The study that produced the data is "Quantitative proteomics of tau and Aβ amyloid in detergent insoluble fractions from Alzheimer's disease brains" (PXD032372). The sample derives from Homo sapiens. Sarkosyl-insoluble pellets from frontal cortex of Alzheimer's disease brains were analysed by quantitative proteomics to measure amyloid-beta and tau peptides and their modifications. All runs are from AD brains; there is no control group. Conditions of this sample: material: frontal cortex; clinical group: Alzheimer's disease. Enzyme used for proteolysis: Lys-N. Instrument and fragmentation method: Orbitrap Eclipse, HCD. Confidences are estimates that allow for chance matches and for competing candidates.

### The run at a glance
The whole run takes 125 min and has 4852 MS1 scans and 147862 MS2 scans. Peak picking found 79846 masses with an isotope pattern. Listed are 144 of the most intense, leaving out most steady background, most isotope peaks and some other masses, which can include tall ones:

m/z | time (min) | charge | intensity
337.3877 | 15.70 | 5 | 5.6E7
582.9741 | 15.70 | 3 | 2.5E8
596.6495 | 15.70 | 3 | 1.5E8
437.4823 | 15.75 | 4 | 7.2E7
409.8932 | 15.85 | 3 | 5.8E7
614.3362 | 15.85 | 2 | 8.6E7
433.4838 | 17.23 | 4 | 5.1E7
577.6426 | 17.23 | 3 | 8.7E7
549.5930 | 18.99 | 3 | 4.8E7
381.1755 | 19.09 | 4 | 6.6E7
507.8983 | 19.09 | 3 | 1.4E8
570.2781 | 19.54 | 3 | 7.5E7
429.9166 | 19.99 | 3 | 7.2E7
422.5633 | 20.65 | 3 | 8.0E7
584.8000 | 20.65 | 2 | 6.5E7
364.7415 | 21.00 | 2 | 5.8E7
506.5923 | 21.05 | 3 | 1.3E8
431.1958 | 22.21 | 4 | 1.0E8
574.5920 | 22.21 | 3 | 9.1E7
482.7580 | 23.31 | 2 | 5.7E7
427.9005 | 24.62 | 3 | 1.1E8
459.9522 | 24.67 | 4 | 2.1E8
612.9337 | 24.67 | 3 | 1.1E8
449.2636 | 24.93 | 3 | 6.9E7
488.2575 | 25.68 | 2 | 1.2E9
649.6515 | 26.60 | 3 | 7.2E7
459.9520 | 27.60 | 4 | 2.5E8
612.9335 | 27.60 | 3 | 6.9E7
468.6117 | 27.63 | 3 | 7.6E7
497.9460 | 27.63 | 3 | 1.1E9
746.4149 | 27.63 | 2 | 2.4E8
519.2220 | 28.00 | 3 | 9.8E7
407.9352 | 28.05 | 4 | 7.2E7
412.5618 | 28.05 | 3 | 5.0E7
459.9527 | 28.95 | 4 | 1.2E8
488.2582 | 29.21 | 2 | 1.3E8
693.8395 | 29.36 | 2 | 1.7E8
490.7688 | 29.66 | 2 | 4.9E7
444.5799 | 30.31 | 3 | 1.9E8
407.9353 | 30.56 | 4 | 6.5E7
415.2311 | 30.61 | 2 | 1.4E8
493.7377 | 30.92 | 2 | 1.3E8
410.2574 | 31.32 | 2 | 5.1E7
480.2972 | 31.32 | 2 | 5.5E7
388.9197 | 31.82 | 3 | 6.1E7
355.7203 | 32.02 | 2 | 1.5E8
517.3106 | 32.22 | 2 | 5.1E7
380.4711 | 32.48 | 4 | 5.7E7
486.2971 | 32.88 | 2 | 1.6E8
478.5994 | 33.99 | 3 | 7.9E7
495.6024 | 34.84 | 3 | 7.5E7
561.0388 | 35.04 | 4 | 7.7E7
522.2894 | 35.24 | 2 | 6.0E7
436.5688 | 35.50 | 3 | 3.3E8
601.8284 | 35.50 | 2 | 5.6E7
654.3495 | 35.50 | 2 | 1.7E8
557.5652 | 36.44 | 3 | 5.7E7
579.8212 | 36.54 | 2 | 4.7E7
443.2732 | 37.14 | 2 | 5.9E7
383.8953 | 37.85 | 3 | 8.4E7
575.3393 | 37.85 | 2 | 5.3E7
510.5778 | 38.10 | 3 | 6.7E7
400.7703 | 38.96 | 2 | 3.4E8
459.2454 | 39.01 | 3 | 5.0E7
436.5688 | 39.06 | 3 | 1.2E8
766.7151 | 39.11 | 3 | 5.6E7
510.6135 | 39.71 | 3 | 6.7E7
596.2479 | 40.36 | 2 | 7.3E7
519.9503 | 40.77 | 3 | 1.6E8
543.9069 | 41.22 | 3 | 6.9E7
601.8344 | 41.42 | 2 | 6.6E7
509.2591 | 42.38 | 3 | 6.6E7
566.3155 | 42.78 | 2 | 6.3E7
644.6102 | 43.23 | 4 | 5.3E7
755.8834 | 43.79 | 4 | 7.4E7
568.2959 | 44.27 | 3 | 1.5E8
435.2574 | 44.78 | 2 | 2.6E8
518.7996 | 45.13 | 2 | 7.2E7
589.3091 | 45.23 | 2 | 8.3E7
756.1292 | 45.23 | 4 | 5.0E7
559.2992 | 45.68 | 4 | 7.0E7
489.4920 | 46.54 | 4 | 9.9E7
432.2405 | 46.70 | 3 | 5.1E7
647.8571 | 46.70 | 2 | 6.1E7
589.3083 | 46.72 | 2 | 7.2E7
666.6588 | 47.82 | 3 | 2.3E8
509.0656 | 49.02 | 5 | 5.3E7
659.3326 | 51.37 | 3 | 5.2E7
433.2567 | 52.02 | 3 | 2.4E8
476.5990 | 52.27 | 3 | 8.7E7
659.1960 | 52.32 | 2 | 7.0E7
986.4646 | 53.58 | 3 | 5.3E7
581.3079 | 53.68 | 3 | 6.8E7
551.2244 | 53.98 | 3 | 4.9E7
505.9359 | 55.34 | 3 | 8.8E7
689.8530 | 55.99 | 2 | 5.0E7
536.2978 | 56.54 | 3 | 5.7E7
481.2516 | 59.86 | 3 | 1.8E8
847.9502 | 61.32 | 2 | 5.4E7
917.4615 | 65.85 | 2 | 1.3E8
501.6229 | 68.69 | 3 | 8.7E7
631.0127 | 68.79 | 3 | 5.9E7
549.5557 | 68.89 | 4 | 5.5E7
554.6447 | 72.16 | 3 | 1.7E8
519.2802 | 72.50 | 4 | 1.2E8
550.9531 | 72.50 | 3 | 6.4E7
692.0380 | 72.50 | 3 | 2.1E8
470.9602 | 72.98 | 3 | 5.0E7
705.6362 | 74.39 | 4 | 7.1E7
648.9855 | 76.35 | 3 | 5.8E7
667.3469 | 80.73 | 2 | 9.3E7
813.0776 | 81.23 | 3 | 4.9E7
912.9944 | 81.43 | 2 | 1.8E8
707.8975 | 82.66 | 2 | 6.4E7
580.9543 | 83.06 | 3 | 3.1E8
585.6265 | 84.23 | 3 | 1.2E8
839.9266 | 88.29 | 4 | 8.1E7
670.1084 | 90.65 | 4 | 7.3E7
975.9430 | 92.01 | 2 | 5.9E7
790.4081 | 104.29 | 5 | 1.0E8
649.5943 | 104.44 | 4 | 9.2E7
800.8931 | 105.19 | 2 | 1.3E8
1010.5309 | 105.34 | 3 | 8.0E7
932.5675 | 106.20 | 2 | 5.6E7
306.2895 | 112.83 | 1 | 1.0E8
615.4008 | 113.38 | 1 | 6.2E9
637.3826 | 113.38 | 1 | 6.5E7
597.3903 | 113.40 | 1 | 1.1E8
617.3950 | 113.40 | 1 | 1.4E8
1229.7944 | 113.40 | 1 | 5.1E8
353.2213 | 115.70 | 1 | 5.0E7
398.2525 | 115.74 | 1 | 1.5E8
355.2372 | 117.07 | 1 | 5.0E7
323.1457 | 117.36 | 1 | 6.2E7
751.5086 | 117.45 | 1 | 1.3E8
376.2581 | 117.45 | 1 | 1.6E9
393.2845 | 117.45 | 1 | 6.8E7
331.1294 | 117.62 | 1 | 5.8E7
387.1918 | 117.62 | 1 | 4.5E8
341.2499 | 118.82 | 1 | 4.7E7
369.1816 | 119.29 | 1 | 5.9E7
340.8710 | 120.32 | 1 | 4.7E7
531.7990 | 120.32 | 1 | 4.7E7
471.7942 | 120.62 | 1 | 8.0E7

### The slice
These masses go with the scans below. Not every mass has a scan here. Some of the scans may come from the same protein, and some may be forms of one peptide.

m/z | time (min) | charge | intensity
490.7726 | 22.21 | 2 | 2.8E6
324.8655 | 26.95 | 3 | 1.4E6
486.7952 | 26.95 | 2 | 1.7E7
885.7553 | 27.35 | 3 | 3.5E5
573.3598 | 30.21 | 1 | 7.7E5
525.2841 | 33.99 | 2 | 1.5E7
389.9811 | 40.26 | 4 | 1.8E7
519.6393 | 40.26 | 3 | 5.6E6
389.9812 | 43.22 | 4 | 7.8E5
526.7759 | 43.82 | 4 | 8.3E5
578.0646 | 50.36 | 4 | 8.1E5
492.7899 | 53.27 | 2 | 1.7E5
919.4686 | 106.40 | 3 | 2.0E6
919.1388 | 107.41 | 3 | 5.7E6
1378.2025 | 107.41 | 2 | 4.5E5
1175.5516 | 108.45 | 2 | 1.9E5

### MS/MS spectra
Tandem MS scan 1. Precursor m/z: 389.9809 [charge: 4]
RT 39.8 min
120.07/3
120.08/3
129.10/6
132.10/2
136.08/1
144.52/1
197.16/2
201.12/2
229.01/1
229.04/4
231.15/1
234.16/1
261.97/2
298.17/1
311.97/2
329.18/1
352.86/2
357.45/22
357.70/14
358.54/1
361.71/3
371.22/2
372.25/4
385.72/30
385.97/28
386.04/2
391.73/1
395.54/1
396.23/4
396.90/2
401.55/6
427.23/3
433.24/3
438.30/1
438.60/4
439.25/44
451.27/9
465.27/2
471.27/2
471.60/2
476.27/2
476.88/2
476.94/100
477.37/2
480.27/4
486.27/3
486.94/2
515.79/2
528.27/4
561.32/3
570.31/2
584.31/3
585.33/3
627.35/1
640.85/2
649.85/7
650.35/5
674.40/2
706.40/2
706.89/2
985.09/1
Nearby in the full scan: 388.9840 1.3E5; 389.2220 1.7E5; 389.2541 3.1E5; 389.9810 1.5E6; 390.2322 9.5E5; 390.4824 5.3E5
Peak labels:
132.10  y1 +L
561.32  y4 +C(+57.02)RL
674.40  y5 +I
451.27  y7(2+) +AR
515.79  y8(2+) +E
396.23  y9(3+) +R
439.25  y10(3+) +E
476.94  y11(3+) +L
371.22  b3 +KLE
585.33  y9-NH3(2+)
649.85  y10-NH3(2+)
706.40  y11-NH3(2+)
570.31  b9-NH3(2+)
385.72  prec-NH3(4+)
528.27  internal LERE
385.97  prec-NH3(4+) isotope
Suggested sequence: KLEREARIC(+57.02)RLL
Confidence: 99%
Alternatives: none found

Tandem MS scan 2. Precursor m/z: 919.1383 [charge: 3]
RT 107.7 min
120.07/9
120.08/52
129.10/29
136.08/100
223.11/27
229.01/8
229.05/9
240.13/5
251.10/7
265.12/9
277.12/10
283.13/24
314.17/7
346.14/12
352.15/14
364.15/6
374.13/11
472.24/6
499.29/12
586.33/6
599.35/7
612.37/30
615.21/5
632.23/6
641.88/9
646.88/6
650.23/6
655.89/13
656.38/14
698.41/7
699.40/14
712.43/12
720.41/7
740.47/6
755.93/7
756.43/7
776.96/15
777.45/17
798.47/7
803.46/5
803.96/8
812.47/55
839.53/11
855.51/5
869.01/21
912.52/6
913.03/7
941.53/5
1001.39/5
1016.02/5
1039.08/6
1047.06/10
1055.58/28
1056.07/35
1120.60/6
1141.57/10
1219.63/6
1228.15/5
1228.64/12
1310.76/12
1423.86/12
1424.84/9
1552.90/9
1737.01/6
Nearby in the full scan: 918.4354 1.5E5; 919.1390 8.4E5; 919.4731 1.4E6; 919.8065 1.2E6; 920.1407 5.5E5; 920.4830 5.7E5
Peak labels:
120.07  y1 +T
283.13  y2 +Y
499.29  b4
612.37  b5 +I
740.47  b6 +K
839.53  b7 +V
599.35  b10(2+) +TEQ
1310.76  b11 +L
655.89  b11(2+)
1423.86  b12 +I
712.43  b12(2+)
1552.90  b13 +E
776.96  b13(2+)
812.47  b14(2+) +A
1737.01  b15 +I
869.01  b15(2+)
912.52  b16(2+) +S
1055.58  b19(2+) +NGD
265.12  y2-H2O
352.15  y3-H2O
1001.39  y9-H2O
240.13  b2-NH3
120.08  b2-H2O(2+)
646.88  b11-H2O(2+)
803.46  b14-H2O(2+)
803.96  b14-NH3(2+)
1047.06  b19-NH3(2+)
1120.60  b20-NH3(2+)
1228.15  b22-H2O(2+)
1228.64  b22-NH3(2+)
223.11  internal SY-CO
251.10  internal SY
277.12  internal FE
314.17  internal IEA
346.14  internal FES-H2O
364.15  internal FES
374.13  internal SNGD
472.24  internal TEQL
136.08  immonium Y
656.38  b11(2+) isotope
777.45  b13(2+) isotope
913.03  b16(2+) isotope
Suggested sequence: KQEIIKVTEQLIEAISNGDFESYT
Confidence: 99%
Alternatives: none found

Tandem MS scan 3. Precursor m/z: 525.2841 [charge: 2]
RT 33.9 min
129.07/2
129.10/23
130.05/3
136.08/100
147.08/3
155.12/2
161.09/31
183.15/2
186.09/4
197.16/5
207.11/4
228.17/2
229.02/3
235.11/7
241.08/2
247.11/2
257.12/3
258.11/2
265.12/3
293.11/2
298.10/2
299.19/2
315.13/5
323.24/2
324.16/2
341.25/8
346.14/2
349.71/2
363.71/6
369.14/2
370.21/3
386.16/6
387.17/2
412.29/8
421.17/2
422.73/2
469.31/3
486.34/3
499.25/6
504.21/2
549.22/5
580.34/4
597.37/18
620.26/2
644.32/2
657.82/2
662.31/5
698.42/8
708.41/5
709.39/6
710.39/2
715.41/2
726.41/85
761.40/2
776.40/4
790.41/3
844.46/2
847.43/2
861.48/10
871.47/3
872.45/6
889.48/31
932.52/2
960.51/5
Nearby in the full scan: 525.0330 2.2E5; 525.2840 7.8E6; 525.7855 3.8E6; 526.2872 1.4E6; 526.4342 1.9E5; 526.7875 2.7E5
Peak labels:
161.09  y2 +AA
324.16  y3 +Y
228.17  b2 +KV
341.25  b3 +L
412.29  b4 +A
469.31  b5 +G
597.37  b6 +Q
299.19  b6(2+)
726.41  b7 +E
363.71  b7(2+)
889.48  b8 +Y
960.51  b9 +A
620.26  y6-H2O
323.24  b3-H2O
580.34  b6-NH3
708.41  b7-H2O
709.39  b7-NH3
871.47  b8-H2O
872.45  b8-NH3
698.42  a7
861.48  a8
932.52  a9
129.07  internal AG
186.09  internal GQ
207.11  internal YA-CO
235.11  internal YA
257.12  internal AGQ
258.11  internal QE
265.12  internal EY-CO
293.11  internal EY
315.13  internal GQE
370.21  internal LAGQ
386.16  internal AGQE
421.17  internal QEY
136.08  immonium Y
Suggested sequence: KVLAGQEYAA
Confidence: 99%
Alternatives: none found

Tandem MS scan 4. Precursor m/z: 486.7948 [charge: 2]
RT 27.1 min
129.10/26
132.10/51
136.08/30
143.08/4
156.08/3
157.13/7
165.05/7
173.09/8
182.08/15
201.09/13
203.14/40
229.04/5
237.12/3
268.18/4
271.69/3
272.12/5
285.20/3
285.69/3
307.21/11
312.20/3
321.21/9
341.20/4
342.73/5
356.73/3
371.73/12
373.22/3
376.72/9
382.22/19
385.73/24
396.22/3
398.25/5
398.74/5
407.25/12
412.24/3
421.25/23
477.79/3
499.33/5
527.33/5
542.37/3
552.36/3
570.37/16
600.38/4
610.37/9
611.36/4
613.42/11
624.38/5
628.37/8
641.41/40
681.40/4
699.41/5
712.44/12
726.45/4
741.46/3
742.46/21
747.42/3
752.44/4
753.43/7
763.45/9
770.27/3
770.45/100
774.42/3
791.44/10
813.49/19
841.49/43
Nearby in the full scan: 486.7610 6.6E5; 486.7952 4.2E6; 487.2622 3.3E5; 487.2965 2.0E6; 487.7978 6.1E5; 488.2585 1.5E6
Peak labels:
132.10  y1 +L
203.14  y2 +A
285.20  b2 +KR
499.33  b4 +IT
570.37  b5 +A
285.69  b5(2+)
641.41  b6 +A
321.21  b6(2+)
770.45  b7 +E
385.73  b7(2+)
841.49  b8 +A
421.25  b8(2+)
268.18  b2-NH3
552.36  b5-H2O
624.38  b6-NH3
312.20  b6-H2O(2+)
752.44  b7-H2O
376.72  b7-H2O(2+)
412.24  b8-H2O(2+)
542.37  a5
613.42  a6
742.46  a7
813.49  a8
477.79  prec-H2O(2+)
143.08  internal AA
173.09  internal TA
201.09  internal AE
272.12  internal AAE
Suggested sequence: KRITAAEAL
Confidence: 99%
Alternatives: none found

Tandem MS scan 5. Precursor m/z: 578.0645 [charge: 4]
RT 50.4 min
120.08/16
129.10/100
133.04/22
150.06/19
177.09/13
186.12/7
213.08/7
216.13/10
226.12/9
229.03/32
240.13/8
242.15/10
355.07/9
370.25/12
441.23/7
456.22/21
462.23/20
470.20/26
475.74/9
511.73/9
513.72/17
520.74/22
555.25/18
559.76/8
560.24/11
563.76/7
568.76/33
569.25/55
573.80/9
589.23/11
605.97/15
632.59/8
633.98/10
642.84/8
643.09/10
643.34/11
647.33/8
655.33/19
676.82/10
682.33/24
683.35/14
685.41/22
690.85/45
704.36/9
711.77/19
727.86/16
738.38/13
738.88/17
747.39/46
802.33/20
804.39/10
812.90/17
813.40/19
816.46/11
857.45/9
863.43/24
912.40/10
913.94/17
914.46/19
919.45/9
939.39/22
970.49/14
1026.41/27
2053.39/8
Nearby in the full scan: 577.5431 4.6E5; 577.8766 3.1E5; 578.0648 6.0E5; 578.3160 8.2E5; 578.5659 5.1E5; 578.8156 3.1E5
Peak labels:
462.23  y5
647.33  y7 +GK
704.36  y8 +G
655.33  y13(2+)
690.85  y14(2+) +A
747.39  y15(2+) +L
812.90  y16(2+) +M
863.43  y17(2+) +T
913.94  y18(2+) +T
970.49  y19(2+) +L
186.12  b2 +KG
370.25  b4 +AI
685.41  b7 +LTT
816.46  b8 +M
129.10  y1-H2O
682.33  y14-NH3(2+)
738.38  y15-H2O(2+)
738.88  y15-NH3(2+)
804.39  y16-NH3(2+)
240.13  b3-NH3
120.08  b3-H2O(2+)
573.80  prec-NH3(4+)
242.15  internal GAI
813.40  y16(2+) isotope
Suggested sequence: KGAILTTMLATRNFSGGKSGGNK
Confidence: 90%
Alternatives: none found

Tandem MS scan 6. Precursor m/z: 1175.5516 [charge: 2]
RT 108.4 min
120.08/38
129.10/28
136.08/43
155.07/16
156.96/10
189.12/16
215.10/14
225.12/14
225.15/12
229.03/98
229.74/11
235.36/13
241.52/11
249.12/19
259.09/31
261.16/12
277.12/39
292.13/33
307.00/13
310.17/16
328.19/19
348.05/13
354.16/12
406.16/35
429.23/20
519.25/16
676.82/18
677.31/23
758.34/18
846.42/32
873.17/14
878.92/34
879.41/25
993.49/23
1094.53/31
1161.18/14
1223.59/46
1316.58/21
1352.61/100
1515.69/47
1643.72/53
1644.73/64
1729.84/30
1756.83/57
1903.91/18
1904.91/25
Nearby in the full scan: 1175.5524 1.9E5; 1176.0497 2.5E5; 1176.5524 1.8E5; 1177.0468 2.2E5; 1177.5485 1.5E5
Peak labels:
189.12  y2 +LG
215.10  b2 +(+42.01)-AT
328.19  b3 +I
429.23  b4 +T
846.42  b7 +C(+57.02)TR
993.49  b8 +F
1094.53  b9 +T
1223.59  b10 +E
1352.61  b11 +E
676.82  b11(2+)
1515.69  b12 +Y
758.34  b12(2+)
1643.72  b13 +Q
1756.83  b14 +L
878.92  b14(2+)
1903.91  b15 +F
310.17  b3-H2O
249.12  internal FT
259.09  internal EE
261.16  internal LF
277.12  internal FE
292.13  internal YQ
406.16  internal FEE
519.25  internal LFEE
120.08  immonium F
136.08  immonium Y
1644.73  b13 isotope
1904.91  b15 isotope
Suggested sequence: (+42.01)-ATITC(+57.02)TRFTEEYQLFEELG
Confidence: 99%
Alternatives: none found

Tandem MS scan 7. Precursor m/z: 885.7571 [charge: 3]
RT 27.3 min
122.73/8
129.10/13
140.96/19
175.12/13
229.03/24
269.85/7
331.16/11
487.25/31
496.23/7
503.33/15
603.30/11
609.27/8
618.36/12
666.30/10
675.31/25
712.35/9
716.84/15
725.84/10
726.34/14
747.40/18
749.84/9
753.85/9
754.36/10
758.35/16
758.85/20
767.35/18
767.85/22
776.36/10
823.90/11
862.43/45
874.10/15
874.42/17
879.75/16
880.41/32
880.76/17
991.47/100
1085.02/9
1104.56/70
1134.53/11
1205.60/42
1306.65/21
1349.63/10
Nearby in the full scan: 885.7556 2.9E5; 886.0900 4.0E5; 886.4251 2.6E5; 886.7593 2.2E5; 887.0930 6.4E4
Peak labels:
175.12  y1 +R
503.33  y4 +TKV
618.36  y5 +D
747.40  y6 +E
862.43  y7 +D
991.47  y8 +E
496.23  y8(2+)
1104.56  y9 +I
1205.60  y10 +T
603.30  y10(2+)
1306.65  y11 +T
1085.02  y19(2+)
331.16  b3 +KSD
487.25  b5 +GV
1134.53  b11
1349.63  b13 +TN
675.31  b13(2+)
725.84  b14(2+) +T
776.36  b15(2+) +T
666.30  b13-H2O(2+)
716.84  b14-H2O(2+)
767.35  b15-H2O(2+)
767.85  b15-NH3(2+)
823.90  b16-H2O(2+)
879.75  prec-H2O(3+)
726.34  b14(2+) isotope
Suggested sequence: KSDGVKESSESTNTTIEDEDTKVR
Confidence: 99%
Alternatives: none found

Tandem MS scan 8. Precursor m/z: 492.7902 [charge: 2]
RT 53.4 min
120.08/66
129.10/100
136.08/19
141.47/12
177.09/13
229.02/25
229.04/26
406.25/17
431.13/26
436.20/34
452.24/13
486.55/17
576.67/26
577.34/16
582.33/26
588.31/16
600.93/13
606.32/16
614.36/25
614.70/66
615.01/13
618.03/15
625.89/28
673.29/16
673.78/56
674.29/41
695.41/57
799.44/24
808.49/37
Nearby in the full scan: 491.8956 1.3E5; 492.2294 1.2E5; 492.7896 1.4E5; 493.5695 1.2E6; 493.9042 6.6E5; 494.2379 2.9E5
Peak labels:
177.09  y2 +AS
582.33  b5
695.41  b6 +L
808.49  b7 +L
Suggested sequence: KPENLLLAS
Confidence: 85%
Alternatives: anything else (15%)

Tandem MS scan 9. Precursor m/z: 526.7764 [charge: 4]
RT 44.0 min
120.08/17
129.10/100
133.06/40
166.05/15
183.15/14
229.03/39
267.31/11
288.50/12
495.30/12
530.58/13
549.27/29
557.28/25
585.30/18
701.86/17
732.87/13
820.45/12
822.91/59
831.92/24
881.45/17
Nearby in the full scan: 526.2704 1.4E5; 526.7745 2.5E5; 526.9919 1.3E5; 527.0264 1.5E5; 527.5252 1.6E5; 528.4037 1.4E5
Peak labels:
133.06  y1 +N
557.28  b4
732.87  b12(2+)
831.92  b14(2+) +PT
881.45  b15(2+) +V
822.91  b14-H2O(2+)
120.08  immonium F
Suggested sequence: KWQNVHFHRSGSPTVPIN
Confidence: 90%
Alternatives: none found

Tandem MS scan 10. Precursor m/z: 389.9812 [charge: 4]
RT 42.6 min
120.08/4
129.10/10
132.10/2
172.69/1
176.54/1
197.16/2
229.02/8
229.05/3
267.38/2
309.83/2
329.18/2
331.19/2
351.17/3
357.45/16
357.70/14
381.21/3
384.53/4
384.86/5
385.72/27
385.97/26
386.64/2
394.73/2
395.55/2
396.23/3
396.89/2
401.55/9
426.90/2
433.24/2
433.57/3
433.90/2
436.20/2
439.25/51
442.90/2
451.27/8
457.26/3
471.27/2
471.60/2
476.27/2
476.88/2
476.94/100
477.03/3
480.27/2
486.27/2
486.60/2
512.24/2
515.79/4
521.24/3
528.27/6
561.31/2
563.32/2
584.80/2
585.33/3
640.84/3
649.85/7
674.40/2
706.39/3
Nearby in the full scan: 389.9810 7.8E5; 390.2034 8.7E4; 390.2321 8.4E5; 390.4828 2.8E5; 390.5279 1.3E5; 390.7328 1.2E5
Same precursor as scan 1, but 3 min later. The peaks in common include that scan's y1, y4, y5, y7(2+), y8(2+), y9(3+), y10(3+) and y11(3+).
Peak labels:
132.10  y1 +L
561.31  y4 +C(+57.02)RL
674.40  y5 +I
451.27  y7(2+) +AR
515.79  y8(2+) +E
396.23  y9(3+) +R
439.25  y10(3+) +E
476.94  y11(3+) +L
585.33  y9-NH3(2+)
649.85  y10-NH3(2+)
706.39  y11-NH3(2+)
385.72  prec-NH3(4+)
385.97  prec-NH3(4+) isotope
Suggested sequence: KLEREARIC(+57.02)RLL
Confidence: 99%
Alternatives: none found

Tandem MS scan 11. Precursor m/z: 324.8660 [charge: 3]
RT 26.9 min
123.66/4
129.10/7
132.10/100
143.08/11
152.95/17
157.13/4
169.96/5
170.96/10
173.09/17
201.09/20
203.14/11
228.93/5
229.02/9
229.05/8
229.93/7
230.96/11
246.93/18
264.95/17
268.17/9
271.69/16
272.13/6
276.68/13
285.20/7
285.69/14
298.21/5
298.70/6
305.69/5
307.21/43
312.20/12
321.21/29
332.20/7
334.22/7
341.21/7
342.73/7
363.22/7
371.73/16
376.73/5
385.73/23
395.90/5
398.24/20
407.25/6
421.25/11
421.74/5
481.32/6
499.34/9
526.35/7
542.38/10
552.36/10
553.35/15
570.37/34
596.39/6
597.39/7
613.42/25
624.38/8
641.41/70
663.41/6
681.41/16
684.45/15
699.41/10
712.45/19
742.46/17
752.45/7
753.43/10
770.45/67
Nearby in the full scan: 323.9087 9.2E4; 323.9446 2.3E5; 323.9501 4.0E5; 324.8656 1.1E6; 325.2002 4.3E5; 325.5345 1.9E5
Same neutral mass as scan 4, at another charge and at about the same time. Shared peaks include scan 4's b5(2+), b6, b6(2+), b7, b7(2+), b8(2+), y1 and y2.
Peak labels:
132.10  y1 +L
203.14  y2 +A
285.20  b2 +KR
499.34  b4 +IT
570.37  b5 +A
285.69  b5(2+)
641.41  b6 +A
321.21  b6(2+)
770.45  b7 +E
385.73  b7(2+)
421.25  b8(2+) +A
268.17  b2-NH3
481.32  b4-H2O
552.36  b5-H2O
553.35  b5-NH3
276.68  b5-H2O(2+)
624.38  b6-NH3
312.20  b6-H2O(2+)
752.45  b7-H2O
753.43  b7-NH3
376.73  b7-H2O(2+)
542.38  a5
613.42  a6
742.46  a7
143.08  internal AA
173.09  internal TA
201.09  internal AE
272.13  internal AAE
Suggested sequence: KRITAAEAL
Confidence: 99%
Alternatives: none found

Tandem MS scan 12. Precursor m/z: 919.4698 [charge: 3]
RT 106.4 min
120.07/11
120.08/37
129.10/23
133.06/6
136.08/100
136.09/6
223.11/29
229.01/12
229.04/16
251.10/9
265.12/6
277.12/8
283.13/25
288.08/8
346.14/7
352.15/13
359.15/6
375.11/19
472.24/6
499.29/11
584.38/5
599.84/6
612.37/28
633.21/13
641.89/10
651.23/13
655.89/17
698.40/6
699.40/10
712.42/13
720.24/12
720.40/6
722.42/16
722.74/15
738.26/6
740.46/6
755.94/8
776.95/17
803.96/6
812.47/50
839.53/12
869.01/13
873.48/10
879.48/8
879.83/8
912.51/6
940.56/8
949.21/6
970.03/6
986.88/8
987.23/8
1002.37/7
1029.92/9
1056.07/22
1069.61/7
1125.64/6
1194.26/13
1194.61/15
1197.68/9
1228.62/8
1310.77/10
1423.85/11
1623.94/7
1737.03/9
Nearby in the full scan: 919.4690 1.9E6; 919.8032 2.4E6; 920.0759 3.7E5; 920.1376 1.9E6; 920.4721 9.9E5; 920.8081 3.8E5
Against scan 2, this peptide measures about 0.99 Da heavier. The peaks in common include that scan's b12(2+), b13(2+), b14(2+), b15, b15(2+), b16(2+), y1 and y2. Shifted by that mass, divided by the ion's charge: that scan's b19(2+) to 1056.07.
Peak labels:
120.07  y1 +T
283.13  y2 +Y
499.29  b4
612.37  b5 +I
740.46  b6 +K
839.53  b7 +V
1069.61  b9 +TE
1197.68  b10 +Q
1310.77  b11 +L
655.89  b11(2+)
1423.85  b12 +I
712.42  b12(2+)
776.95  b13(2+) +E
1623.94  b14 +A
812.47  b14(2+)
1737.03  b15 +I
869.01  b15(2+)
912.51  b16(2+) +S
970.03  b17(2+) +N(+0.98)
1056.07  b19(2+) +GD
265.12  y2-H2O
352.15  y3-H2O
1002.37  y9-H2O
120.08  b2-H2O(2+)
803.96  b14-NH3(2+)
1228.62  b22-H2O(2+)
584.38  a5
223.11  internal SY-CO
251.10  internal SY
277.12  internal FE
288.08  internal N(+0.98)GD
359.15  internal TEQ
375.11  internal SN(+0.98)GD
472.24  internal TEQL
136.08  immonium Y
Suggested sequence: KQEIIKVTEQLIEAISN(+0.98)GDFESYT
Confidence: 95%
Alternatives: none found

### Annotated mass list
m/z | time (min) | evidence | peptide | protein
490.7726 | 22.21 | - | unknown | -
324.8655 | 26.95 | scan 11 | KRITAAEAL | CAMK2A
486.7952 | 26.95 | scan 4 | KRITAAEAL | CAMK2A
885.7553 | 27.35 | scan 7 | KSDGVKESSESTNTTIEDEDTKVR | CAMK2A
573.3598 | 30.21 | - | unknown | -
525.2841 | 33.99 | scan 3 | KVLAGQEYAA | CAMK2A
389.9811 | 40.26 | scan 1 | KLEREARIC(+57.02)RLL | CAMK2A (or a close relative)
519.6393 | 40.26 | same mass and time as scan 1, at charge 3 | KLEREARIC(+57.02)RLL | CAMK2A (or a close relative)
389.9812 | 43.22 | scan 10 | KLEREARIC(+57.02)RLL | CAMK2A (or a close relative)
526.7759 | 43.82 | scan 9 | KWQNVHFHRSGSPTVPIN | a variant or close relative of CAMK2A
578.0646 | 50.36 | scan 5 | KGAILTTMLATRNFSGGKSGGNK | CAMK2A
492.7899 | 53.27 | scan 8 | KPENLLLAS | CAMK2A (or a close relative)
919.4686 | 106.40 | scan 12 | KQEIIKVTEQLIEAISN(+0.98)GDFESYT | CAMK2A
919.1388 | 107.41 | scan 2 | KQEIIKVTEQLIEAISNGDFESYT | CAMK2A
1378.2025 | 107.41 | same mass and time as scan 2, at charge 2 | KQEIIKVTEQLIEAISNGDFESYT | CAMK2A
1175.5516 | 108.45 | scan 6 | (+42.01)-ATITC(+57.02)TRFTEEYQLFEELG | CAMK2A

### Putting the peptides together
- Scans 1, 2, 3, 4, 5, 6, 7, 8, 9, 10, 11 and 12: 9 peptides of Calcium/calmodulin-dependent protein kinase type II subunit alpha (CAMK2A, Q9UQM7) or of its close relatives.